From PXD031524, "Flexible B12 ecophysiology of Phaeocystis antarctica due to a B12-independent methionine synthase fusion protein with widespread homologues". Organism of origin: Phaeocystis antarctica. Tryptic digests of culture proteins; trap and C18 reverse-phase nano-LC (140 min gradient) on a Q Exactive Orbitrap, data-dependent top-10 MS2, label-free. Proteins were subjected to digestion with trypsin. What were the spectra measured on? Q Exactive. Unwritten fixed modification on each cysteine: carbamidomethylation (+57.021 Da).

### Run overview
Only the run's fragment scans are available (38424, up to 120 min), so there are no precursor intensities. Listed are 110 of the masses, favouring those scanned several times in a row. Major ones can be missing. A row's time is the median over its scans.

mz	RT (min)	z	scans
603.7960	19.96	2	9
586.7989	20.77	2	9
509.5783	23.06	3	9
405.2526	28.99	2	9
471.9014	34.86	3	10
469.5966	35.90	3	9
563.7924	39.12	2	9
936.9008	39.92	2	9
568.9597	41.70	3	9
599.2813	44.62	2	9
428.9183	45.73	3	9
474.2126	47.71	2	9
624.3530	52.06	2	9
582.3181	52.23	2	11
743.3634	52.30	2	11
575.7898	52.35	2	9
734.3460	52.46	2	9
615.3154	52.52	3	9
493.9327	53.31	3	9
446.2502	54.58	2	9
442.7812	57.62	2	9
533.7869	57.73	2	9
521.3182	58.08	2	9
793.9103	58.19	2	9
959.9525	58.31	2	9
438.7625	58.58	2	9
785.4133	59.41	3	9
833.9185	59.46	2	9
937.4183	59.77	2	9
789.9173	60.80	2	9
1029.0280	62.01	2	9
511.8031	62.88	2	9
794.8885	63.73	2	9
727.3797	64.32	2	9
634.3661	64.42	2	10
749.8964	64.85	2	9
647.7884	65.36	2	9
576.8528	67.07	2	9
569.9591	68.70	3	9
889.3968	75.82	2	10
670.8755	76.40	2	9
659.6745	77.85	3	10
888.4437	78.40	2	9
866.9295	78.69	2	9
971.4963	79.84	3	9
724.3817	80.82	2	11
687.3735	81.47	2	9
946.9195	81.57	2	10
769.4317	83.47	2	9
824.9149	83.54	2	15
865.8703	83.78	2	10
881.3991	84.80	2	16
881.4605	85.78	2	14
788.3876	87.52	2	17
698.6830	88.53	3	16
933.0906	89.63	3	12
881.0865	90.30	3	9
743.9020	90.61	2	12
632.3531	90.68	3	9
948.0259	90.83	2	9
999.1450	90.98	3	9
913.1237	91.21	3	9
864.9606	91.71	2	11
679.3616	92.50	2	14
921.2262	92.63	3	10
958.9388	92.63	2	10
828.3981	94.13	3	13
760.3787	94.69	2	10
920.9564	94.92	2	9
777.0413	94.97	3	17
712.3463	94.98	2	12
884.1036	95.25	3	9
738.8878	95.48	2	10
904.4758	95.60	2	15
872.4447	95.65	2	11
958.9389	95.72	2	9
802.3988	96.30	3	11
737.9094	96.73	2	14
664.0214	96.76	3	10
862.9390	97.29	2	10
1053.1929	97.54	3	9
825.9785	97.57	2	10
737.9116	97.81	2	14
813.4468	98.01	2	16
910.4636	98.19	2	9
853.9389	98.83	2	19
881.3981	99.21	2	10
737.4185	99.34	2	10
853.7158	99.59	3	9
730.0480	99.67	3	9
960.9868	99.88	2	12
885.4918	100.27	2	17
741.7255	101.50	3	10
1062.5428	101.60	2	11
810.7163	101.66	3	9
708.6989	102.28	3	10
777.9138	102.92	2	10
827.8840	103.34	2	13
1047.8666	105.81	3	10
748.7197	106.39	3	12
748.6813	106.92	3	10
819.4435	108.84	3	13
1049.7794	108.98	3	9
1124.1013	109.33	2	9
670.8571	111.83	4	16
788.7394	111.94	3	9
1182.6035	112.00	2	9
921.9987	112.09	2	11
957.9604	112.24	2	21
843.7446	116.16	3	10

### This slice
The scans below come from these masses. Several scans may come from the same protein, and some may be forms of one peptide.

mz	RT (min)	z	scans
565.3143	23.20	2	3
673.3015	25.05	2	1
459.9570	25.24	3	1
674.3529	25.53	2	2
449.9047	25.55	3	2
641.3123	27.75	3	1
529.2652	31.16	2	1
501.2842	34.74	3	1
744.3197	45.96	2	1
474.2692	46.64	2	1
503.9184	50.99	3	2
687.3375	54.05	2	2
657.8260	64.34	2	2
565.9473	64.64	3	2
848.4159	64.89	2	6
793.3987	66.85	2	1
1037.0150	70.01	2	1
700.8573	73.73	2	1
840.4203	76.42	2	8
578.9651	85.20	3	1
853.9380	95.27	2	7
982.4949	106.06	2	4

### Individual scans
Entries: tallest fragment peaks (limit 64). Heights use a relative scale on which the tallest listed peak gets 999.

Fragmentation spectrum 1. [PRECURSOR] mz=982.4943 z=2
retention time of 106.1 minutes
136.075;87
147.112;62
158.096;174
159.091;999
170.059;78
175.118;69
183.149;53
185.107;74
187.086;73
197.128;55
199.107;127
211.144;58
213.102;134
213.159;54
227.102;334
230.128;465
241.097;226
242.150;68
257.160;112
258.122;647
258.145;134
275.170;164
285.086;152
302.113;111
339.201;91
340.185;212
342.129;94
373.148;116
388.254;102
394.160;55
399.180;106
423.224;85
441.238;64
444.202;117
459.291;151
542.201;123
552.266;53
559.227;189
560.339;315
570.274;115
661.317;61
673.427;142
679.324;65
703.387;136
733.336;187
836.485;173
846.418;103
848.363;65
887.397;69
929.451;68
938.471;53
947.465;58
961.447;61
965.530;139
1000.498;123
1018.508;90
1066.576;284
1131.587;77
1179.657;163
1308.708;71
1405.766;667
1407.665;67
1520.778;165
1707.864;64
Putative peptide: WAWDPELTEYITAIQK
Confidence in the match: confident
Matched peaks:
136.075;87 imm(Y)
147.112;62 y1
158.096;174 ?
159.091;999 imm(W)
170.059;78 ?
175.118;69 ?
183.149;53 ?
185.107;74 ?
187.086;73 ?
197.128;55 ?
199.107;127 int(PE-28)
211.144;58 ?
213.102;134 ?
213.159;54 ?
227.102;334 int(PE)
230.128;465 a2
241.097;226 ?
242.150;68 int(IQ)
257.160;112 y2-18
258.122;647 b2
258.145;134 y2-17
275.170;164 y2
285.086;152 ?
302.113;111 int(WD)
339.201;91 ?
340.185;212 int(PEL)
342.129;94 int(DPE)
373.148;116 int(AWD)
388.254;102 y3
394.160;55 int(TEY)
399.180;106 ?
423.224;85 ?
441.238;64 ?
444.202;117 b3
459.291;151 y4
542.201;123 ?
552.266;53 ?
559.227;189 b4
560.339;315 y5
570.274;115 int(PELTE)
661.317;61 ?
673.427;142 y6
679.324;65 ?
703.387;136 y12(2+)
733.336;187 int(PELTEY)
836.485;173 y7
846.418;103 ?
848.363;65 ?
887.397;69 ?
929.451;68 ?
938.471;53 ?
947.465;58 ?
961.447;61 ?
965.530;139 y8
1000.498;123 ?
1018.508;90 ?
1066.576;284 y9
1131.587;77 ?
1179.657;163 y10
1308.708;71 y11
1405.766;667 ?
1407.665;67 ?
1520.778;165 y13
1707.864;64 ?

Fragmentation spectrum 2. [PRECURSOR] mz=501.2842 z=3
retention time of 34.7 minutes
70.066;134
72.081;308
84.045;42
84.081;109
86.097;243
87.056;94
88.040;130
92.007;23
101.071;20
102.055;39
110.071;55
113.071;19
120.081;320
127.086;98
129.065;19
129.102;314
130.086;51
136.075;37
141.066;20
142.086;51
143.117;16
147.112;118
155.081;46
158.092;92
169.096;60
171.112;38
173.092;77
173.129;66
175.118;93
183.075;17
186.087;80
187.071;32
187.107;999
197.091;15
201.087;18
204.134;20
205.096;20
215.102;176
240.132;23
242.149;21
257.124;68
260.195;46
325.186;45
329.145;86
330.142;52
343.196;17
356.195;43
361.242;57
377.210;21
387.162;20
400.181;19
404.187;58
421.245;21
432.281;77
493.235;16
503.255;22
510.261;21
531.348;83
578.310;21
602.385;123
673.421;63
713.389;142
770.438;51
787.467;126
Putative peptide: unidentified
Seems to contain ions of: DVNAAVATIK (2+), giving y1 147.112; b2 215.102; y2 260.195; b3 329.145; y3 361.242; b4 400.181; y4 432.281; y5 531.348; y6 602.385; y7 673.421; y8 787.467

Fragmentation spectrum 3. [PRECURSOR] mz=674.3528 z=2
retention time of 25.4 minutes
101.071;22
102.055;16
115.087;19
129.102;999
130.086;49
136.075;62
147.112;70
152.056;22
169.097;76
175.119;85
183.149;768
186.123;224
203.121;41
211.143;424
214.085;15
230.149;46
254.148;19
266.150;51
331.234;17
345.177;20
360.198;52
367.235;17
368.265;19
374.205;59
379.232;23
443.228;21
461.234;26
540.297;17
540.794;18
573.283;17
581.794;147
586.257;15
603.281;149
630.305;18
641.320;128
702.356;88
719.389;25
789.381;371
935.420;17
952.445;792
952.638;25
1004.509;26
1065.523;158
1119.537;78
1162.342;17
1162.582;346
Putative peptide: GKPIYSVNEANR
Confidence in the match: confident
Matched peaks:
101.071;22 ?
102.055;16 imm(E)
115.087;19 ?
129.102;999 ?
130.086;49 ?
136.075;62 imm(Y)
147.112;70 ?
152.056;22 ?
169.097;76 b2-17
175.119;85 y1
183.149;768 int(PI-28)
186.123;224 b2
203.121;41 ?
211.143;424 int(PI)
214.085;15 ?
230.149;46 ?
254.148;19 ?
266.150;51 b3-17
331.234;17 ?
345.177;20 ?
360.198;52 y3
367.235;17 ?
368.265;19 ?
374.205;59 int(PIY)
379.232;23 b4-17
443.228;21 ?
461.234;26 ?
540.297;17 ?
540.794;18 ?
573.283;17 y10-17(2+)
581.794;147 y10(2+)
586.257;15 y5-17
603.281;149 y5
630.305;18 ?
641.320;128 ?
702.356;88 y6
719.389;25 ?
789.381;371 y7
935.420;17 y8-17
952.445;792 y8
952.638;25 ?
1004.509;26 ?
1065.523;158 y9
1119.537;78 ?
1162.342;17 ?
1162.582;346 y10
Apparently also in the isolation window: TKDGEVSTAEALK (2+), giving y1 147.112; b2 230.149; y3 331.234; b3 345.177; b6 630.305; y7 719.389

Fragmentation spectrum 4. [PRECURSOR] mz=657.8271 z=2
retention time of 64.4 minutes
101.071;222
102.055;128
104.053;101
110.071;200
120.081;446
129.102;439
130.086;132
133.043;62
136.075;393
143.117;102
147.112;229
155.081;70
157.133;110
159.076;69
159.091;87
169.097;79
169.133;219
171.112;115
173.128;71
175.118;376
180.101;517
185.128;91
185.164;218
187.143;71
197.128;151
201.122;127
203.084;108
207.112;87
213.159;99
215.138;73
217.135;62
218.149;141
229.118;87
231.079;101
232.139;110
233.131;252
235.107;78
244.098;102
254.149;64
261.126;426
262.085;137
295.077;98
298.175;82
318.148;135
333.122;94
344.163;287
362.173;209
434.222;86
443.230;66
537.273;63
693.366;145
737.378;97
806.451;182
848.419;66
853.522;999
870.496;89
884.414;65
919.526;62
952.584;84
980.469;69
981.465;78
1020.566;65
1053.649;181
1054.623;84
Putative peptide: M[Oxidation]M[Oxidation]TILGVGTFGR
Confidence in the match: confident
Matched peaks:
101.071;222 ?
102.055;128 ?
104.053;101 imm(M)
110.071;200 ?
120.081;446 imm(F)
129.102;439 ?
130.086;132 ?
133.043;62 ?
136.075;393 ?
143.117;102 ?
147.112;229 ?
155.081;70 ?
157.133;110 ?
159.076;69 ?
159.091;87 ?
169.097;79 ?
169.133;219 ?
171.112;115 ?
173.128;71 ?
175.118;376 y1
180.101;517 ?
185.128;91 ?
185.164;218 ?
187.143;71 ?
197.128;151 ?
201.122;127 ?
203.084;108 ?
207.112;87 ?
213.159;99 ?
215.138;73 ?
217.135;62 ?
218.149;141 ?
229.118;87 ?
231.079;101 b2-64
232.139;110 y2
233.131;252 ?
235.107;78 ?
244.098;102 ?
254.149;64 ?
261.126;426 ?
262.085;137 ?
295.077;98 b2
298.175;82 ?
318.148;135 ?
333.122;94 ?
344.163;287 ?
362.173;209 ?
434.222;86 ?
443.230;66 ?
537.273;63 y5
693.366;145 y7
737.378;97 ?
806.451;182 y8
848.419;66 ?
853.522;999 ?
870.496;89 ?
884.414;65 ?
919.526;62 y9
952.584;84 ?
980.469;69 ?
981.465;78 ?
1020.566;65 y10
1053.649;181 ?
1054.623;84 ?

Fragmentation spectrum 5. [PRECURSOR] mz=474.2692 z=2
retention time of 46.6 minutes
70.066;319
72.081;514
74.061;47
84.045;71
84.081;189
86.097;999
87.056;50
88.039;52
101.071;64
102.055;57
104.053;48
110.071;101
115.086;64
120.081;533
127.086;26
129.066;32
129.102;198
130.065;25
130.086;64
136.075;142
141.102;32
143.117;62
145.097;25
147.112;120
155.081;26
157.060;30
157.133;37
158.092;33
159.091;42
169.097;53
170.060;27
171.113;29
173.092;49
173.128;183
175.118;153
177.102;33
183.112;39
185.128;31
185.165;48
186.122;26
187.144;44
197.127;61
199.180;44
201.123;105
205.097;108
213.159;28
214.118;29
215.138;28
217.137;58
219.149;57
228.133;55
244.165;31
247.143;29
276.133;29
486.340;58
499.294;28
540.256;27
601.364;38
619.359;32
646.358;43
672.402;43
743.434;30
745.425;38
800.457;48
Putative peptide: FGAADVIVR
Confidence in the match: confident
Matched peaks:
70.066;319 ?
72.081;514 imm(V)
74.061;47 ?
84.045;71 ?
84.081;189 ?
86.097;999 imm(L/I)
87.056;50 ?
88.039;52 imm(D)
101.071;64 int(GA-28)
102.055;57 ?
104.053;48 ?
110.071;101 ?
115.086;64 ?
120.081;533 imm(F)
127.086;26 ?
129.066;32 int(GA)
129.102;198 ?
130.065;25 ?
130.086;64 ?
136.075;142 ?
141.102;32 ?
143.117;62 ?
145.097;25 ?
147.112;120 ?
155.081;26 ?
157.060;30 ?
157.133;37 ?
158.092;33 y1-17
159.091;42 ?
169.097;53 ?
170.060;27 ?
171.113;29 ?
173.092;49 ?
173.128;183 ?
175.118;153 y1
177.102;33 a2
183.112;39 ?
185.128;31 ?
185.165;48 int(VI-28)
186.122;26 ?
187.144;44 ?
197.127;61 ?
199.180;44 ?
201.123;105 ?
205.097;108 b2
213.159;28 int(VI)
214.118;29 ?
215.138;28 ?
217.137;58 ?
219.149;57 ?
228.133;55 ?
244.165;31 ?
247.143;29 ?
276.133;29 b3
486.340;58 y4
499.294;28 ?
540.256;27 ?
601.364;38 y5
619.359;32 ?
646.358;43 ?
672.402;43 y6
743.434;30 y7
745.425;38 ?
800.457;48 y8

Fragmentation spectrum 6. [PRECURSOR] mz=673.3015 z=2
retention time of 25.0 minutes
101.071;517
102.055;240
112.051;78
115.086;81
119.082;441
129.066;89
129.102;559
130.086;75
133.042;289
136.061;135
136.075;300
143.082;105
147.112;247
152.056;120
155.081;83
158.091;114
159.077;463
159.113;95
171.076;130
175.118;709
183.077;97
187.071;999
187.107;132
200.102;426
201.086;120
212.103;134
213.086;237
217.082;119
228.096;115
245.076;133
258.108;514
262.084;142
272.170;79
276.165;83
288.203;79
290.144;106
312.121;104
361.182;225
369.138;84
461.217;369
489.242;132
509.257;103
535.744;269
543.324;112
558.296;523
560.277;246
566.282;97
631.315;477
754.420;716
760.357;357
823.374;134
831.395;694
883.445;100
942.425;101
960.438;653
Putative peptide: DAAQEAEAAQADR
Confidence in the match: confident
Matched peaks:
101.071;517 imm(Q)
102.055;240 imm(E)
112.051;78 ?
115.086;81 int(AA-28)
119.082;441 ?
129.066;89 ?
129.102;559 ?
130.086;75 ?
133.042;289 ?
136.061;135 ?
136.075;300 ?
143.082;105 int(AA)
147.112;247 ?
152.056;120 ?
155.081;83 ?
158.091;114 y1-17
159.077;463 a2
159.113;95 ?
171.076;130 ?
175.118;709 y1
183.077;97 int(EA-18)
187.071;999 b2
187.107;132 ?
200.102;426 int(AQ)
201.086;120 int(EA)
212.103;134 ?
213.086;237 ?
217.082;119 ?
228.096;115 ?
245.076;133 ?
258.108;514 b3
262.084;142 ?
272.170;79 ?
276.165;83 ?
288.203;79 ?
290.144;106 y2
312.121;104 ?
361.182;225 y3
369.138;84 b4-17
461.217;369 ?
489.242;132 y4
509.257;103 ?
535.744;269 y10-18(2+)
543.324;112 ?
558.296;523 ?
560.277;246 y5
566.282;97 ?
631.315;477 y6
754.420;716 ?
760.357;357 y7
823.374;134 ?
831.395;694 y8
883.445;100 ?
942.425;101 y9-18
960.438;653 y9

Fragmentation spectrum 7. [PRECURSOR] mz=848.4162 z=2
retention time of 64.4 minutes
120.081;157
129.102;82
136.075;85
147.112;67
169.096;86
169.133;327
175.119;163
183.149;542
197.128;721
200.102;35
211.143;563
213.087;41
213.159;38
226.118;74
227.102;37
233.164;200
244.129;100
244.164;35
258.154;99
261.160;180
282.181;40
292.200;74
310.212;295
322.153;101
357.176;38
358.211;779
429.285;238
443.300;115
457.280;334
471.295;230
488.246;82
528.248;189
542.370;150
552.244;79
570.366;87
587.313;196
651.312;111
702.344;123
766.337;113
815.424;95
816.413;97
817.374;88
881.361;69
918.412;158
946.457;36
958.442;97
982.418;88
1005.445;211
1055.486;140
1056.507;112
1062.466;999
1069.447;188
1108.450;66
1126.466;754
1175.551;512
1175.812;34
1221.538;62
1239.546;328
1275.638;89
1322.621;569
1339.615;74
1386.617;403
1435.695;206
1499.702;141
Putative peptide: VPIFLGSTDDVTEM[Oxidation]R
Confidence in the match: confident
Matched peaks:
120.081;157 imm(F)
129.102;82 ?
136.075;85 ?
147.112;67 ?
169.096;86 ?
169.133;327 a2
175.119;163 y1
183.149;542 ?
197.128;721 b2
200.102;35 ?
211.143;563 ?
213.087;41 ?
213.159;38 ?
226.118;74 ?
227.102;37 ?
233.164;200 ?
244.129;100 ?
244.164;35 ?
258.154;99 y2-64
261.160;180 ?
282.181;40 ?
292.200;74 b3-18
310.212;295 b3
322.153;101 y2
357.176;38 ?
358.211;779 int(PIF)
429.285;238 a4
443.300;115 ?
457.280;334 b4
471.295;230 int(PIFL)
488.246;82 y4-64
528.248;189 ?
542.370;150 a5
552.244;79 y4
570.366;87 b5
587.313;196 y5-64
651.312;111 y5
702.344;123 y6-64
766.337;113 y6
815.424;95 ?
816.413;97 parent-64(2+)
817.374;88 ?
881.361;69 y7
918.412;158 y8-64
946.457;36 ?
958.442;97 ?
982.418;88 y8
1005.445;211 y9-64
1055.486;140 ?
1056.507;112 ?
1062.466;999 y10-64
1069.447;188 y9
1108.450;66 y10-18
1126.466;754 y10
1175.551;512 y11-64
1175.812;34 ?
1221.538;62 y11-18
1239.546;328 y11
1275.638;89 ?
1322.621;569 y12-64
1339.615;74 ?
1386.617;403 y12
1435.695;206 y13-64
1499.702;141 y13

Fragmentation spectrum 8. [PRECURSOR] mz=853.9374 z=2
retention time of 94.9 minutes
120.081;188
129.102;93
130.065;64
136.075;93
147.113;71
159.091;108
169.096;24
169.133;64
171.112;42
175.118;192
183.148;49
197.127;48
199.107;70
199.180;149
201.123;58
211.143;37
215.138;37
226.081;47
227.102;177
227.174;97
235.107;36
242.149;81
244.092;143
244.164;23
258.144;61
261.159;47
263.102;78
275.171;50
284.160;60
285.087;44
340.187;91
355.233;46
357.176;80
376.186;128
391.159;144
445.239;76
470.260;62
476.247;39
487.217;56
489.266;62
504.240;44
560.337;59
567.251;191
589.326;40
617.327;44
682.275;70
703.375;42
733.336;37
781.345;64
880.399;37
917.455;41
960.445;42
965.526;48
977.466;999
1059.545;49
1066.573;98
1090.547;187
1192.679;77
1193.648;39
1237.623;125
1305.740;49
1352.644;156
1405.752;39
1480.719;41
Compared with scan 1, this peptide measures about 257.11 Da lighter. Shared peaks include that scan's y1, y2, y5, y8, y9 and y12(2+).
Putative peptide: WDPELTEYITAIQK
Confidence in the match: probable
Matched peaks:
120.081;188 ?
129.102;93 y1-18
130.065;64 ?
136.075;93 imm(Y)
147.113;71 y1
159.091;108 imm(W)
169.096;24 ?
169.133;64 ?
171.112;42 ?
175.118;192 ?
183.148;49 ?
197.127;48 ?
199.107;70 ?
199.180;149 ?
201.123;58 ?
211.143;37 ?
215.138;37 ?
226.081;47 ?
227.102;177 ?
227.174;97 ?
235.107;36 ?
242.149;81 ?
244.092;143 ?
244.164;23 ?
258.144;61 y2-17
261.159;47 ?
263.102;78 ?
275.171;50 y2
284.160;60 ?
285.087;44 ?
340.187;91 ?
355.233;46 ?
357.176;80 ?
376.186;128 ?
391.159;144 ?
445.239;76 ?
470.260;62 ?
476.247;39 ?
487.217;56 ?
489.266;62 ?
504.240;44 ?
560.337;59 y5
567.251;191 ?
589.326;40 ?
617.327;44 ?
682.275;70 ?
703.375;42 y12(2+)
733.336;37 ?
781.345;64 ?
880.399;37 ?
917.455;41 ?
960.445;42 ?
965.526;48 y8
977.466;999 ?
1059.545;49 ?
1066.573;98 y9
1090.547;187 ?
1192.679;77 ?
1193.648;39 ?
1237.623;125 ?
1305.740;49 ?
1352.644;156 ?
1405.752;39 y12
1480.719;41 ?

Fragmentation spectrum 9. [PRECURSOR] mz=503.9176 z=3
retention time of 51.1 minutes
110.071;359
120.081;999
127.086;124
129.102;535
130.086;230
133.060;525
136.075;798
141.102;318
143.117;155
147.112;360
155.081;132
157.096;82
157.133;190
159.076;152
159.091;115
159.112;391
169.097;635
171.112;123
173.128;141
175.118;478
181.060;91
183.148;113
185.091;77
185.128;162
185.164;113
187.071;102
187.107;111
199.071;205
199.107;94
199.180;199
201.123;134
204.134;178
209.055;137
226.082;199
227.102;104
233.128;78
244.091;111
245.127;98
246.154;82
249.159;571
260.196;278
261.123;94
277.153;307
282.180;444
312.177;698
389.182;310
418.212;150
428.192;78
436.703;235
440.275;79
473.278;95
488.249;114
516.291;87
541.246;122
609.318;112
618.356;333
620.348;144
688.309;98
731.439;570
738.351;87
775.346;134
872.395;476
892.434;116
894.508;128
Putative peptide: ENPAIIPSFNDHR
Confidence in the match: confident
Matched peaks:
110.071;359 imm(H)
120.081;999 imm(F)
127.086;124 ?
129.102;535 ?
130.086;230 ?
133.060;525 ?
136.075;798 ?
141.102;318 ?
143.117;155 ?
147.112;360 ?
155.081;132 ?
157.096;82 ?
157.133;190 ?
159.076;152 ?
159.091;115 ?
159.112;391 ?
169.097;635 ?
171.112;123 ?
173.128;141 ?
175.118;478 y1
181.060;91 ?
183.148;113 ?
185.091;77 ?
185.128;162 ?
185.164;113 ?
187.071;102 ?
187.107;111 ?
199.071;205 ?
199.107;94 ?
199.180;199 ?
201.123;134 ?
204.134;178 ?
209.055;137 ?
226.082;199 b2-18
227.102;104 ?
233.128;78 ?
244.091;111 b2
245.127;98 ?
246.154;82 ?
249.159;571 ?
260.196;278 ?
261.123;94 ?
277.153;307 ?
282.180;444 int(PAI)
312.177;698 y2
389.182;310 ?
418.212;150 ?
428.192;78 y7-17(2+)
436.703;235 y7(2+)
440.275;79 ?
473.278;95 ?
488.249;114 ?
516.291;87 ?
541.246;122 y4
609.318;112 ?
618.356;333 ?
620.348;144 ?
688.309;98 y5
731.439;570 ?
738.351;87 ?
775.346;134 y6
872.395;476 y7
892.434;116 ?
894.508;128 ?

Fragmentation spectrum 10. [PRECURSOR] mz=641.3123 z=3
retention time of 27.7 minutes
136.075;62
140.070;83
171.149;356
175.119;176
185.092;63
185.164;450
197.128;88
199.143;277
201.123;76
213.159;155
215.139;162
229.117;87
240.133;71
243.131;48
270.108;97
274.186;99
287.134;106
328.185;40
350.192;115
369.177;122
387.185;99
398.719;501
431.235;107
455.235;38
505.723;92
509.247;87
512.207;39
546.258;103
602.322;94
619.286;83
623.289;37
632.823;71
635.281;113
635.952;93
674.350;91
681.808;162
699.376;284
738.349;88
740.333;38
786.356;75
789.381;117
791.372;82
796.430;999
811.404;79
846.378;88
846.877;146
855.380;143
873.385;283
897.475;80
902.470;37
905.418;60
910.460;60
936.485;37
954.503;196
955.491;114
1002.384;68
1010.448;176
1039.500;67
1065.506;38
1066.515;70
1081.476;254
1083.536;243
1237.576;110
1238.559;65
Putative peptide: IVETNQGVAHSYNGNYR
Confidence in the match: confident
Matched peaks:
136.075;62 imm(Y)
140.070;83 ?
171.149;356 ?
175.119;176 y1
185.092;63 ?
185.164;450 a2
197.128;88 ?
199.143;277 ?
201.123;76 ?
213.159;155 b2
215.139;162 ?
229.117;87 ?
240.133;71 ?
243.131;48 ?
270.108;97 ?
274.186;99 ?
287.134;106 ?
328.185;40 ?
350.192;115 ?
369.177;122 ?
387.185;99 ?
398.719;501 ?
431.235;107 ?
455.235;38 ?
505.723;92 y8(2+)
509.247;87 y4
512.207;39 ?
546.258;103 ?
602.322;94 ?
619.286;83 y11(2+)
623.289;37 y5
632.823;71 ?
635.281;113 ?
635.952;93 ?
674.350;91 ?
681.808;162 ?
699.376;284 ?
738.349;88 ?
740.333;38 y13(2+)
786.356;75 y6
789.381;117 ?
791.372;82 ?
796.430;999 ?
811.404;79 ?
846.378;88 y15-18(2+)
846.877;146 y15-17(2+)
855.380;143 y15(2+)
873.385;283 y7
897.475;80 ?
902.470;37 ?
905.418;60 ?
910.460;60 ?
936.485;37 ?
954.503;196 ?
955.491;114 ?
1002.384;68 ?
1010.448;176 y8
1039.500;67 ?
1065.506;38 ?
1066.515;70 ?
1081.476;254 y9
1083.536;243 ?
1237.576;110 y11
1238.559;65 ?

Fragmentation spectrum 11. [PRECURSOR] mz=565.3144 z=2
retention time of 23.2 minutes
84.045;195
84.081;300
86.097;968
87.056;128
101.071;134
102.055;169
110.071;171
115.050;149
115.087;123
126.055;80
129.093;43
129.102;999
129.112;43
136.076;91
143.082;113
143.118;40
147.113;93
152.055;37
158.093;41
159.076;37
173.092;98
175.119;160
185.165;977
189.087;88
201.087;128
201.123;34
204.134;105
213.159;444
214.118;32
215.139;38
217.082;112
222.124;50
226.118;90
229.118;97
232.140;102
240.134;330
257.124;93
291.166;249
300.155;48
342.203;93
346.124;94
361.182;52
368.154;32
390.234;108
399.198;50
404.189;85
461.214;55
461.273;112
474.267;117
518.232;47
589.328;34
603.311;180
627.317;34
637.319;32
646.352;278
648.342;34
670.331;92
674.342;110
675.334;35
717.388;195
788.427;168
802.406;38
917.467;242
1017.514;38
Putative peptide: IVEAAGGAAVSGK
Confidence in the match: confident
Matched peaks:
84.045;195 imm(E-18)
84.081;300 imm(K-17)
86.097;968 imm(L/I)
87.056;128 int(GG-28)
101.071;134 ?
102.055;169 imm(E)
110.071;171 ?
115.050;149 int(GG)
115.087;123 int(AA-28)
126.055;80 ?
129.093;43 ?
129.102;999 y1-18
129.112;43 ?
136.076;91 ?
143.082;113 int(AA)
143.118;40 ?
147.113;93 y1
152.055;37 ?
158.093;41 ?
159.076;37 ?
173.092;98 int(EA-28)
175.119;160 ?
185.165;977 a2
189.087;88 ?
201.087;128 int(EA)
201.123;34 int(VE-28)
204.134;105 y2
213.159;444 b2
214.118;32 ?
215.139;38 ?
217.082;112 ?
222.124;50 ?
226.118;90 ?
229.118;97 int(VE)
232.140;102 ?
240.134;330 ?
257.124;93 int(AAGG)
291.166;249 y3
300.155;48 int(VEA)
342.203;93 b3
346.124;94 ?
361.182;52 ?
368.154;32 ?
390.234;108 y4
399.198;50 ?
404.189;85 ?
461.214;55 ?
461.273;112 y5
474.267;117 ?
518.232;47 ?
589.328;34 y7
603.311;180 ?
627.317;34 ?
637.319;32 ?
646.352;278 y8
648.342;34 ?
670.331;92 ?
674.342;110 ?
675.334;35 ?
717.388;195 y9
788.427;168 y10
802.406;38 ?
917.467;242 y11
1017.514;38 ?

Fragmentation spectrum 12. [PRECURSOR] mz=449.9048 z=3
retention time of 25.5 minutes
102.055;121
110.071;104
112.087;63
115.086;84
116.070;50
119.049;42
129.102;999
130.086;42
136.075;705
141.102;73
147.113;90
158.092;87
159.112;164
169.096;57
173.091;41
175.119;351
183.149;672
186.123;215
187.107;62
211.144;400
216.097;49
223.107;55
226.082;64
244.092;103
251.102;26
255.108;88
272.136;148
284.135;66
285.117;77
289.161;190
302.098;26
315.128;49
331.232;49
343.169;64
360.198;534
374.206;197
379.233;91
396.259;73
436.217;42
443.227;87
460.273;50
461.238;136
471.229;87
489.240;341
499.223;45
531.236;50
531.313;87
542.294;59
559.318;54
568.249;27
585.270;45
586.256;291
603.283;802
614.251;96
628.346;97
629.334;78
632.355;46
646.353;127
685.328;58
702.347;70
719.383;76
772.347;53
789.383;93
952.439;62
Same neutral mass as scan 3, in a different charge state and at about the same time. Recurring here: that scan's b2, y1, y3, y5, y6, y7 and y8.
Putative peptide: GKPIYSVNEANR
Confidence in the match: probable
Matched peaks:
102.055;121 imm(E)
110.071;104 ?
112.087;63 imm(R-17)
115.086;84 ?
116.070;50 ?
119.049;42 ?
129.102;999 ?
130.086;42 ?
136.075;705 imm(Y)
141.102;73 ?
147.113;90 ?
158.092;87 y1-17
159.112;164 int(SV-28)
169.096;57 b2-17
173.091;41 ?
175.119;351 y1
183.149;672 int(PI-28)
186.123;215 b2
187.107;62 int(SV)
211.144;400 int(PI)
216.097;49 int(NE-28)
223.107;55 int(YS-28)
226.082;64 int(NE-18)
244.092;103 int(NE)
251.102;26 int(YS)
255.108;88 ?
272.136;148 y2-17
284.135;66 ?
285.117;77 ?
289.161;190 y2
302.098;26 ?
315.128;49 int(NEA)
331.232;49 ?
343.169;64 y3-17
360.198;534 y3
374.206;197 int(PIY)
379.233;91 b4-17
396.259;73 b4
436.217;42 ?
443.227;87 ?
460.273;50 ?
461.238;136 int(PIYS)
471.229;87 y4-18
489.240;341 y4
499.223;45 ?
531.236;50 ?
531.313;87 ?
542.294;59 b5-17
559.318;54 b5
568.249;27 ?
585.270;45 y5-18
586.256;291 y5-17
603.283;802 y5
614.251;96 ?
628.346;97 b6-18
629.334;78 ?
632.355;46 ?
646.353;127 b6
685.328;58 y6-17
702.347;70 y6
719.383;76 ?
772.347;53 ?
789.383;93 y7
952.439;62 y8
Apparently also in the isolation window: TKDGEVSTAEALK (3+), giving y1 147.113; y3 331.232; y4 460.273; b5 531.236; y5 531.313; y6 632.355

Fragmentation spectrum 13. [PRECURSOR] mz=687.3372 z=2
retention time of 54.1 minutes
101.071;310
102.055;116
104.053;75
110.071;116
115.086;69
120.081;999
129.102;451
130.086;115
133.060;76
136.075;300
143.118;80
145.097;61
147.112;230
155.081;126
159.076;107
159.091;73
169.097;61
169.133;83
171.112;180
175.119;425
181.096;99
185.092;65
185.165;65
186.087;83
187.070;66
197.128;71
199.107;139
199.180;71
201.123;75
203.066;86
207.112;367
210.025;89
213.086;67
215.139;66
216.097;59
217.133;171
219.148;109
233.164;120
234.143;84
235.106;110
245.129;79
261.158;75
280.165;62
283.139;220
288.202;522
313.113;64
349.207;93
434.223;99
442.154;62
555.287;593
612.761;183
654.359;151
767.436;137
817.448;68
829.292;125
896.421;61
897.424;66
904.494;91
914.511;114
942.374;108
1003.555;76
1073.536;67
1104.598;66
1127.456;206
Putative peptide: DGGTEFLVPPGER
Confidence in the match: probable
Matched peaks:
101.071;310 ?
102.055;116 imm(E)
104.053;75 ?
110.071;116 ?
115.086;69 ?
120.081;999 imm(F)
129.102;451 ?
130.086;115 ?
133.060;76 ?
136.075;300 ?
143.118;80 ?
145.097;61 ?
147.112;230 ?
155.081;126 ?
159.076;107 ?
159.091;73 ?
169.097;61 ?
169.133;83 ?
171.112;180 ?
175.119;425 y1
181.096;99 ?
185.092;65 ?
185.165;65 ?
186.087;83 ?
187.070;66 ?
197.128;71 ?
199.107;139 ?
199.180;71 ?
201.123;75 ?
203.066;86 ?
207.112;367 ?
210.025;89 ?
213.086;67 ?
215.139;66 ?
216.097;59 int(GGT)
217.133;171 ?
219.148;109 ?
233.164;120 ?
234.143;84 ?
235.106;110 ?
245.129;79 ?
261.158;75 ?
280.165;62 ?
283.139;220 ?
288.202;522 ?
313.113;64 b4-18
349.207;93 ?
434.223;99 ?
442.154;62 b5-18
555.287;593 y5
612.761;183 ?
654.359;151 y6
767.436;137 y7
817.448;68 ?
829.292;125 ?
896.421;61 ?
897.424;66 ?
904.494;91 ?
914.511;114 y8
942.374;108 ?
1003.555;76 ?
1073.536;67 ?
1104.598;66 ?
1127.456;206 ?

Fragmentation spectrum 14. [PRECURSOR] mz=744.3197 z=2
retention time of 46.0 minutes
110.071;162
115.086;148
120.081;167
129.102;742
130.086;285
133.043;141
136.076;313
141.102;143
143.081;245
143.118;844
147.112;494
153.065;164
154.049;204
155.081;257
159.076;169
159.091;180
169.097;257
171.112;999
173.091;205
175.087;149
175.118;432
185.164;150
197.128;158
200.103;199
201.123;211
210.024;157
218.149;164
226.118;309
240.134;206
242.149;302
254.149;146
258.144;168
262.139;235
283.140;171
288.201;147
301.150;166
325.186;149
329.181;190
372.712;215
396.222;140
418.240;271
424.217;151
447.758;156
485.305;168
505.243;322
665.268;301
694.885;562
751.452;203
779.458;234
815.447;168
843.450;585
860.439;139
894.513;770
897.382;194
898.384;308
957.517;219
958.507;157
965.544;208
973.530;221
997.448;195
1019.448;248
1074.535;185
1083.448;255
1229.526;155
Putative peptide: GLSM[Oxidation]GTM[Oxidation]ICGWDK
Confidence in the match: confident
Matched peaks:
110.071;162 ?
115.086;148 ?
120.081;167 ?
129.102;742 y1-18
130.086;285 y1-17
133.043;141 imm(C(cam))
136.076;313 ?
141.102;143 ?
143.081;245 ?
143.118;844 a2
147.112;494 y1
153.065;164 ?
154.049;204 ?
155.081;257 ?
159.076;169 ?
159.091;180 imm(W)
169.097;257 ?
171.112;999 b2
173.091;205 ?
175.087;149 ?
175.118;432 ?
185.164;150 ?
197.128;158 ?
200.103;199 ?
201.123;211 ?
210.024;157 ?
218.149;164 ?
226.118;309 ?
240.134;206 b3-18
242.149;302 ?
254.149;146 ?
258.144;168 b3
262.139;235 y2
283.140;171 ?
288.201;147 ?
301.150;166 ?
325.186;149 ?
329.181;190 ?
372.712;215 ?
396.222;140 ?
418.240;271 ?
424.217;151 ?
447.758;156 ?
485.305;168 ?
505.243;322 y4
665.268;301 y5
694.885;562 ?
751.452;203 ?
779.458;234 ?
815.447;168 ?
843.450;585 ?
860.439;139 ?
894.513;770 ?
897.382;194 ?
898.384;308 ?
957.517;219 ?
958.507;157 ?
965.544;208 ?
973.530;221 ?
997.448;195 ?
1019.448;248 ?
1074.535;185 ?
1083.448;255 y9
1229.526;155 ?
Apparently also in the isolation window: LGASCVCFGDSGVR (2+), giving y1 175.118; b3 242.149; b4 329.181; y4 418.240; y8 897.382

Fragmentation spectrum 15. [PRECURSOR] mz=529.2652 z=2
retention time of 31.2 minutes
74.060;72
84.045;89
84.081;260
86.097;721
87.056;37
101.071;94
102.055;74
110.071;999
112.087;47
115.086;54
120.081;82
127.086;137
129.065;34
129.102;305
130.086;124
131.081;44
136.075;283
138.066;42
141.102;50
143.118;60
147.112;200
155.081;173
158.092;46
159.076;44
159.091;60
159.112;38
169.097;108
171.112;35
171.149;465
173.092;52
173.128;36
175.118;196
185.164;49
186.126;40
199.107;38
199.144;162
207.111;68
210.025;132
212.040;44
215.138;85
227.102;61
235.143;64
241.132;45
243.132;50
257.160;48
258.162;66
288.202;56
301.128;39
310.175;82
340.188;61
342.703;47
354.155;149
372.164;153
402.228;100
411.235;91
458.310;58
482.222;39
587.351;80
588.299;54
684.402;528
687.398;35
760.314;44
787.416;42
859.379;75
Putative peptide: VVVYDGDYK
Confidence in the match: confident
Matched peaks:
74.060;72 ?
84.045;89 ?
84.081;260 imm(K-17)
86.097;721 ?
87.056;37 ?
101.071;94 ?
102.055;74 ?
110.071;999 ?
112.087;47 ?
115.086;54 ?
120.081;82 ?
127.086;137 ?
129.065;34 ?
129.102;305 y1-18
130.086;124 y1-17
131.081;44 ?
136.075;283 imm(Y)
138.066;42 ?
141.102;50 ?
143.118;60 ?
147.112;200 y1
155.081;173 ?
158.092;46 ?
159.076;44 ?
159.091;60 ?
159.112;38 ?
169.097;108 ?
171.112;35 ?
171.149;465 a2
173.092;52 ?
173.128;36 ?
175.118;196 ?
185.164;49 ?
186.126;40 ?
199.107;38 ?
199.144;162 b2
207.111;68 ?
210.025;132 ?
212.040;44 ?
215.138;85 ?
227.102;61 ?
235.143;64 ?
241.132;45 ?
243.132;50 ?
257.160;48 ?
258.162;66 ?
288.202;56 ?
301.128;39 ?
310.175;82 y2
340.188;61 ?
342.703;47 ?
354.155;149 ?
372.164;153 ?
402.228;100 ?
411.235;91 ?
458.310;58 ?
482.222;39 y4
587.351;80 ?
588.299;54 ?
684.402;528 ?
687.398;35 ?
760.314;44 y6
787.416;42 ?
859.379;75 y7

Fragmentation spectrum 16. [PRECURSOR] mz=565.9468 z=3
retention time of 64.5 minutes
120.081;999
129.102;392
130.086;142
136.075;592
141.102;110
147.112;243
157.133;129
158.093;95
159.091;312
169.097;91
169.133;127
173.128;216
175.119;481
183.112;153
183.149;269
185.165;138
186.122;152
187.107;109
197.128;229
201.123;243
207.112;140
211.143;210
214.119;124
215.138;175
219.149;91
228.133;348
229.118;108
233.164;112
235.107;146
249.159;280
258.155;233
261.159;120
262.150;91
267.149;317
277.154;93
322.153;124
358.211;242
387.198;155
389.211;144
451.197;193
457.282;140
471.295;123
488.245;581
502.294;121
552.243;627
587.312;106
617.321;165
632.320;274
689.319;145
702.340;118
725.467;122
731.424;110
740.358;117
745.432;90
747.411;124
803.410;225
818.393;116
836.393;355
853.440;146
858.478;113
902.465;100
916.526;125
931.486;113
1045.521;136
The same neutral mass as scan 7, at another charge and at about the same time. The peaks in common include that scan's b2, b4, y1, y2 and y4.
Putative peptide: VPIFLGSTDDVTEM[Oxidation]R
Confidence in the match: confident
Matched peaks:
120.081;999 imm(F)
129.102;392 ?
130.086;142 ?
136.075;592 ?
141.102;110 ?
147.112;243 ?
157.133;129 ?
158.093;95 y1-17
159.091;312 ?
169.097;91 ?
169.133;127 a2
173.128;216 ?
175.119;481 y1
183.112;153 ?
183.149;269 ?
185.165;138 ?
186.122;152 ?
187.107;109 ?
197.128;229 b2
201.123;243 ?
207.112;140 ?
211.143;210 ?
214.119;124 ?
215.138;175 ?
219.149;91 ?
228.133;348 ?
229.118;108 ?
233.164;112 ?
235.107;146 ?
249.159;280 ?
258.155;233 y2-64
261.159;120 ?
262.150;91 ?
267.149;317 ?
277.154;93 ?
322.153;124 y2
358.211;242 int(PIF)
387.198;155 y3-64
389.211;144 ?
451.197;193 y3
457.282;140 b4
471.295;123 int(PIFL)
488.245;581 y4-64
502.294;121 ?
552.243;627 y4
587.312;106 y5-64
617.321;165 ?
632.320;274 ?
689.319;145 ?
702.340;118 y6-64
725.467;122 ?
731.424;110 ?
740.358;117 ?
745.432;90 ?
747.411;124 ?
803.410;225 ?
818.393;116 ?
836.393;355 ?
853.440;146 ?
858.478;113 ?
902.465;100 ?
916.526;125 ?
931.486;113 ?
1045.521;136 b10

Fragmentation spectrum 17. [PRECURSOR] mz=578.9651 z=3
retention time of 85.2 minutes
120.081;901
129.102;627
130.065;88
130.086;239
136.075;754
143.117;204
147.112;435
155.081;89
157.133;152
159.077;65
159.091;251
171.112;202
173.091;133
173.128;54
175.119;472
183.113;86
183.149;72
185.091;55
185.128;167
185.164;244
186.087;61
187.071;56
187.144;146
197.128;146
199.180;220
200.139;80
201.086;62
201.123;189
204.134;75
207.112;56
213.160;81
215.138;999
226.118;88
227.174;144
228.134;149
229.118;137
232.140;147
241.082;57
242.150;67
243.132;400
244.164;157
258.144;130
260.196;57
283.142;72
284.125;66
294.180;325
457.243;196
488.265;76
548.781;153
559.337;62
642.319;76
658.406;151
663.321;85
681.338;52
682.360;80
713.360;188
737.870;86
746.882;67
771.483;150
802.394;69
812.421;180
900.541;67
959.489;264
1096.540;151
Putative peptide: LEEGPLHFVAGQYFK
Confidence in the match: confident
Matched peaks:
120.081;901 imm(F)
129.102;627 y1-18
130.065;88 ?
130.086;239 y1-17
136.075;754 imm(Y)
143.117;204 int(VA-28)
147.112;435 y1
155.081;89 int(GP)
157.133;152 ?
159.077;65 int(EG-28)
159.091;251 ?
171.112;202 int(VA)
173.091;133 ?
173.128;54 ?
175.119;472 ?
183.113;86 ?
183.149;72 ?
185.091;55 ?
185.128;167 ?
185.164;244 ?
186.087;61 int(GQ)
187.071;56 int(EG)
187.144;146 ?
197.128;146 ?
199.180;220 ?
200.139;80 ?
201.086;62 ?
201.123;189 ?
204.134;75 ?
207.112;56 ?
213.160;81 ?
215.138;999 a2
226.118;88 ?
227.174;144 ?
228.134;149 int(VAG)
229.118;137 ?
232.140;147 ?
241.082;57 ?
242.150;67 ?
243.132;400 b2
244.164;157 ?
258.144;130 ?
260.196;57 ?
283.142;72 ?
284.125;66 int(EGP)
294.180;325 y2
457.243;196 y3
488.265;76 ?
548.781;153 y9(2+)
559.337;62 ?
642.319;76 y5
658.406;151 ?
663.321;85 ?
681.338;52 ?
682.360;80 y12(2+)
713.360;188 y6
737.870;86 y13-18(2+)
746.882;67 y13(2+)
771.483;150 ?
802.394;69 y14-18(2+)
812.421;180 y7
900.541;67 ?
959.489;264 y8
1096.540;151 y9

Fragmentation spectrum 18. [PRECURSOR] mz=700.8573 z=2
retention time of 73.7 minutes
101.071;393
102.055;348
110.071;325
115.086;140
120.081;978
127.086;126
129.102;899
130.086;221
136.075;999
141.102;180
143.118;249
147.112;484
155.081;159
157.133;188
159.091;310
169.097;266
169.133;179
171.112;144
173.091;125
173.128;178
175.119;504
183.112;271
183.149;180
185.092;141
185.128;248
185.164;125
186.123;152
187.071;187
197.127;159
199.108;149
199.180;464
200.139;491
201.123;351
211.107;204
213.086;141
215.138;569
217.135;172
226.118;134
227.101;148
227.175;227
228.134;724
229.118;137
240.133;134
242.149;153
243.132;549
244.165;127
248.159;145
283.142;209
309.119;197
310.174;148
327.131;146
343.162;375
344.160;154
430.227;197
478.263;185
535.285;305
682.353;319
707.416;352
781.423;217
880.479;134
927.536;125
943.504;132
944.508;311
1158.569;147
Putative peptide: LEYDVVFGPAYK
Confidence in the match: confident
Matched peaks:
101.071;393 ?
102.055;348 imm(E)
110.071;325 ?
115.086;140 ?
120.081;978 imm(F)
127.086;126 ?
129.102;899 y1-18
130.086;221 y1-17
136.075;999 imm(Y)
141.102;180 ?
143.118;249 ?
147.112;484 y1
155.081;159 ?
157.133;188 ?
159.091;310 ?
169.097;266 ?
169.133;179 ?
171.112;144 ?
173.091;125 ?
173.128;178 ?
175.119;504 ?
183.112;271 ?
183.149;180 ?
185.092;141 ?
185.128;248 ?
185.164;125 ?
186.123;152 ?
187.071;187 ?
197.127;159 ?
199.108;149 ?
199.180;464 ?
200.139;491 ?
201.123;351 ?
211.107;204 ?
213.086;141 ?
215.138;569 a2
217.135;172 ?
226.118;134 int(GPA)
227.101;148 ?
227.175;227 ?
228.134;724 ?
229.118;137 ?
240.133;134 ?
242.149;153 ?
243.132;549 b2
244.165;127 ?
248.159;145 ?
283.142;209 ?
309.119;197 ?
310.174;148 y2
327.131;146 ?
343.162;375 ?
344.160;154 ?
430.227;197 ?
478.263;185 y4
535.285;305 y5
682.353;319 y6
707.416;352 ?
781.423;217 y7
880.479;134 y8
927.536;125 ?
943.504;132 ?
944.508;311 ?
1158.569;147 y10

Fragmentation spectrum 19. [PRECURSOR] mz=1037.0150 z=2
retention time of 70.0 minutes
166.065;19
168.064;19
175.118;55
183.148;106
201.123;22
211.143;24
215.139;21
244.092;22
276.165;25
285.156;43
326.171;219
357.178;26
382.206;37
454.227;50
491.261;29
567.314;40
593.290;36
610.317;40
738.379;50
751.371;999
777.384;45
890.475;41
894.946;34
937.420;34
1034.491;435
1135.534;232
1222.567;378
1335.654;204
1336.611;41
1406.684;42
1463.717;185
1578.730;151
Putative peptide: IGNPLDGALSTPADPYTNTR
Confidence in the match: confident
Matched peaks:
166.065;19 ?
168.064;19 ?
175.118;55 y1
183.148;106 int(PL-28)
201.123;22 int(LS)
211.143;24 int(PL)
215.139;21 ?
244.092;22 int(DGA)
276.165;25 y2
285.156;43 b3
326.171;219 int(PLD)
357.178;26 int(LDGA)
382.206;37 b4
454.227;50 int(PLDGA)
491.261;29 y4
567.314;40 int(PLDGAL)
593.290;36 b6-17
610.317;40 b6
738.379;50 b8
751.371;999 y6
777.384;45 ?
890.475;41 ?
894.946;34 y17(2+)
937.420;34 y8
1034.491;435 y9
1135.534;232 y10
1222.567;378 y11
1335.654;204 y12
1336.611;41 ?
1406.684;42 y13
1463.717;185 y14
1578.730;151 y15

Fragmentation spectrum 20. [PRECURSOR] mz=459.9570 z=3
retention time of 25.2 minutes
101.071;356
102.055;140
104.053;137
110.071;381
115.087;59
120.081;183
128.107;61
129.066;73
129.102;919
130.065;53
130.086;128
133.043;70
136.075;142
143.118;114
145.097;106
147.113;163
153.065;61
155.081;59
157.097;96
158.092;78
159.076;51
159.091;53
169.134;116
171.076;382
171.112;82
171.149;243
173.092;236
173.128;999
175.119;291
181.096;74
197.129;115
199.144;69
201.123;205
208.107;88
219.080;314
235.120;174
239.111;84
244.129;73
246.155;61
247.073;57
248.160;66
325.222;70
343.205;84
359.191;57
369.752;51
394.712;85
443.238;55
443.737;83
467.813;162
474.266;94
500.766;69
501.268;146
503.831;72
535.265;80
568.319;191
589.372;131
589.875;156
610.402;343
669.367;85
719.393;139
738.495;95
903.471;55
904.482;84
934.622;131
Putative peptide: TVTAAPVKPLRPK
Confidence in the match: probable
Matched peaks:
101.071;356 ?
102.055;140 ?
104.053;137 ?
110.071;381 ?
115.087;59 ?
120.081;183 ?
128.107;61 ?
129.066;73 ?
129.102;919 y1-18
130.065;53 ?
130.086;128 y1-17
133.043;70 ?
136.075;142 ?
143.118;114 ?
145.097;106 ?
147.113;163 y1
153.065;61 ?
155.081;59 ?
157.097;96 ?
158.092;78 ?
159.076;51 ?
159.091;53 ?
169.134;116 ?
171.076;382 ?
171.112;82 ?
171.149;243 ?
173.092;236 ?
173.128;999 a2
175.119;291 ?
181.096;74 ?
197.129;115 ?
199.144;69 ?
201.123;205 b2
208.107;88 ?
219.080;314 ?
235.120;174 ?
239.111;84 ?
244.129;73 int(TAA)
246.155;61 ?
247.073;57 ?
248.160;66 ?
325.222;70 int(PVK)
343.205;84 ?
359.191;57 ?
369.752;51 y6(2+)
394.712;85 ?
443.238;55 ?
443.737;83 ?
467.813;162 y8(2+)
474.266;94 ?
500.766;69 ?
501.268;146 ?
503.831;72 ?
535.265;80 ?
568.319;191 ?
589.372;131 y11(2+)
589.875;156 y11(2+) 13C
610.402;343 y5
669.367;85 ?
719.393;139 ?
738.495;95 y6
903.471;55 ?
904.482;84 ?
934.622;131 y8

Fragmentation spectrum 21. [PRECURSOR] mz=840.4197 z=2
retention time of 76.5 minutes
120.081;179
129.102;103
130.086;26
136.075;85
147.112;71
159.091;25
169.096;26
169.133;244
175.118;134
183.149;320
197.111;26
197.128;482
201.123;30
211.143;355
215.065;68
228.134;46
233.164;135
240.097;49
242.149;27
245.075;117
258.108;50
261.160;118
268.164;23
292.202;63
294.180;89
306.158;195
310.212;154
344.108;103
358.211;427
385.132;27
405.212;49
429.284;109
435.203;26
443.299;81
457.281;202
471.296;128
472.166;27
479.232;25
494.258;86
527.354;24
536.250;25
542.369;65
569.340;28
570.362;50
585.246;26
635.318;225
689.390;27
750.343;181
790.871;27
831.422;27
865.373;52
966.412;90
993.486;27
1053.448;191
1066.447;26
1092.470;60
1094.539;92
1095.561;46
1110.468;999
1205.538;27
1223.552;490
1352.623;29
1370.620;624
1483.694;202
Relative to scan 7, this peptide measures about 15.99 Da lighter. Recurring here: that scan's b2, b3, b4, b5 and y1. Shifted by that mass: scan 7's y2 to 306.158, y4 to 536.250, y5 to 635.318, y6 to 750.343, y7 to 865.373.
Putative peptide: VPIFLGSTDDVTEMR
Confidence in the match: confident
Matched peaks:
120.081;179 imm(F)
129.102;103 ?
130.086;26 ?
136.075;85 ?
147.112;71 ?
159.091;25 ?
169.096;26 ?
169.133;244 a2
175.118;134 y1
183.149;320 int(PI-28)
197.111;26 ?
197.128;482 b2
201.123;30 int(VT)
211.143;355 int(PI)
215.065;68 ?
228.134;46 ?
233.164;135 int(IF-28)
240.097;49 ?
242.149;27 ?
245.075;117 ?
258.108;50 ?
261.160;118 int(IF)
268.164;23 ?
292.202;63 b3-18
294.180;89 ?
306.158;195 y2
310.212;154 b3
344.108;103 ?
358.211;427 int(PIF)
385.132;27 ?
405.212;49 int(FLGS)
429.284;109 a4
435.203;26 y3
443.299;81 ?
457.281;202 b4
471.296;128 int(PIFL)
472.166;27 ?
479.232;25 ?
494.258;86 ?
527.354;24 ?
536.250;25 y4
542.369;65 a5
569.340;28 ?
570.362;50 b5
585.246;26 ?
635.318;225 y5
689.390;27 ?
750.343;181 y6
790.871;27 ?
831.422;27 ?
865.373;52 y7
966.412;90 y8
993.486;27 ?
1053.448;191 y9
1066.447;26 ?
1092.470;60 ?
1094.539;92 ?
1095.561;46 ?
1110.468;999 y10
1205.538;27 y11-18
1223.552;490 y11
1352.623;29 ?
1370.620;624 y12
1483.694;202 y13

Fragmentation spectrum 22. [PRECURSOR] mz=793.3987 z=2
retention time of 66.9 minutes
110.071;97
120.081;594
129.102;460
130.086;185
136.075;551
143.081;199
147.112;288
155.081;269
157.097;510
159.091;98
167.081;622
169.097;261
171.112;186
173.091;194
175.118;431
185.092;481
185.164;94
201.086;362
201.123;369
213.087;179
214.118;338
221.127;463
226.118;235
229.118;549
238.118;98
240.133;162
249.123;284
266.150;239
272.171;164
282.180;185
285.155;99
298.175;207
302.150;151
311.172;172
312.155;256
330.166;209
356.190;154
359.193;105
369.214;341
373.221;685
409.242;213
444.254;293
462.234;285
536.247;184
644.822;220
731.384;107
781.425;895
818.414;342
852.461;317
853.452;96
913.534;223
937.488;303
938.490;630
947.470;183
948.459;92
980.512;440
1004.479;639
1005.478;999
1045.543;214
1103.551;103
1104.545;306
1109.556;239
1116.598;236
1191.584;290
Putative peptide: VETFEGAAPGFAYVK
Confidence in the match: confident
Matched peaks:
110.071;97 ?
120.081;594 imm(F)
129.102;460 y1-18
130.086;185 y1-17
136.075;551 imm(Y)
143.081;199 ?
147.112;288 y1
155.081;269 ?
157.097;510 ?
159.091;98 ?
167.081;622 ?
169.097;261 ?
171.112;186 ?
173.091;194 ?
175.118;431 ?
185.092;481 ?
185.164;94 ?
201.086;362 ?
201.123;369 a2
213.087;179 ?
214.118;338 ?
221.127;463 ?
226.118;235 int(APG)
229.118;549 b2
238.118;98 ?
240.133;162 int(AAP)
249.123;284 ?
266.150;239 ?
272.171;164 ?
282.180;185 ?
285.155;99 ?
298.175;207 ?
302.150;151 int(PGF)
311.172;172 ?
312.155;256 b3-18
330.166;209 b3
356.190;154 ?
359.193;105 ?
369.214;341 ?
373.221;685 ?
409.242;213 y3
444.254;293 ?
462.234;285 ?
536.247;184 int(PGFAY)
644.822;220 ?
731.384;107 ?
781.425;895 y7
818.414;342 ?
852.461;317 y8
853.452;96 ?
913.534;223 ?
937.488;303 ?
938.490;630 ?
947.470;183 ?
948.459;92 ?
980.512;440 y10
1004.479;639 ?
1005.478;999 ?
1045.543;214 ?
1103.551;103 ?
1104.545;306 ?
1109.556;239 y11
1116.598;236 ?
1191.584;290 ?

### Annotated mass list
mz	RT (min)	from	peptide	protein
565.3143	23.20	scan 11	IVEAAGGAAVSGK	fructose-bisphosphatase (A0A7S0EVS8)
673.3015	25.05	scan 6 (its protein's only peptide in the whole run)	DAAQEAEAAQADR	Uncharacterized protein (A0A7S0HBP8) (rests on one peptide)
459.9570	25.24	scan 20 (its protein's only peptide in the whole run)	TVTAAPVKPLRPK	RRM domain-containing protein (A0A7S0ND29) (rests on one peptide)
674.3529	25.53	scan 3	GKPIYSVNEANR	fructose-bisphosphatase (A0A7S0EVS8)
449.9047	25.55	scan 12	GKPIYSVNEANR	fructose-bisphosphatase (A0A7S0EVS8)
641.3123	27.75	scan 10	IVETNQGVAHSYNGNYR	ABC transporter domain-containing protein (A0A7S0F1X2)
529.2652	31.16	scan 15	VVVYDGDYK	ABC transporter domain-containing protein (A0A7S0F1X2)
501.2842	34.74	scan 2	unknown	-
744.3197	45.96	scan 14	GLSM[Oxidation]GTM[Oxidation]ICGWDK	Proteasome subunit beta (A0A7S0E685)
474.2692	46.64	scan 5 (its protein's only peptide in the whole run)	FGAADVIVR	IPT/TIG domain-containing protein (A0A7S0HSG4) (rests on one peptide)
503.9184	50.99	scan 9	ENPAIIPSFNDHR	Uncharacterized protein (A0A7S0F556)
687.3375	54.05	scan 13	DGGTEFLVPPGER	peptidylprolyl isomerase (A0A7S0EQA8)
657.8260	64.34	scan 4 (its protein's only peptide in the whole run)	M[Oxidation]M[Oxidation]TILGVGTFGR	cGMP-dependent protein kinase (A0A7S0EK06) (rests on one peptide)
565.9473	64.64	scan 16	VPIFLGSTDDVTEM[Oxidation]R	fructose-bisphosphatase (A0A7S0EVS8)
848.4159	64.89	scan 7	VPIFLGSTDDVTEM[Oxidation]R	fructose-bisphosphatase (A0A7S0EVS8)
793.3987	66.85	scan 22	VETFEGAAPGFAYVK	ABC transporter domain-containing protein (A0A7S0F1X2)
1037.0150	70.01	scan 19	IGNPLDGALSTPADPYTNTR	EF-hand domain-containing protein 1 (A0A6T7TY95)
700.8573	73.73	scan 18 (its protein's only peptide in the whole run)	LEYDVVFGPAYK	orotate phosphoribosyltransferase (A0A7S0E4P8) (rests on one peptide)
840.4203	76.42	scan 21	VPIFLGSTDDVTEMR	fructose-bisphosphatase (A0A7S0EVS8)
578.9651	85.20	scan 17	LEEGPLHFVAGQYFK	Uncharacterized protein (A0A7S0F556)
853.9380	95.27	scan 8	WDPELTEYITAIQK	fructose-bisphosphatase (A0A7S0EVS8)
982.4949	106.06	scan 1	WAWDPELTEYITAIQK	fructose-bisphosphatase (A0A7S0EVS8)

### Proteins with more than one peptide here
- Scans 1, 3, 7, 8, 11, 12, 16 and 21: 5 peptides of fructose-bisphosphatase (PANT1444_LOCUS13272, A0A7S0EVS8). These scans cover residues 93-120, 176-188 and 210-224 of its 230 residues.
- Scans 9 and 17: 2 peptides of Uncharacterized protein (PANT1444_LOCUS16410, A0A7S0F556). These scans cover residues 71-83 and 98-112 of its 121 residues.
- Scans 10, 15 and 22: 3 peptides of ABC transporter domain-containing protein (PANT1444_LOCUS16223, A0A7S0F1X2). These scans cover residues 272-286, 517-533 and 815-823 of its 892 residues.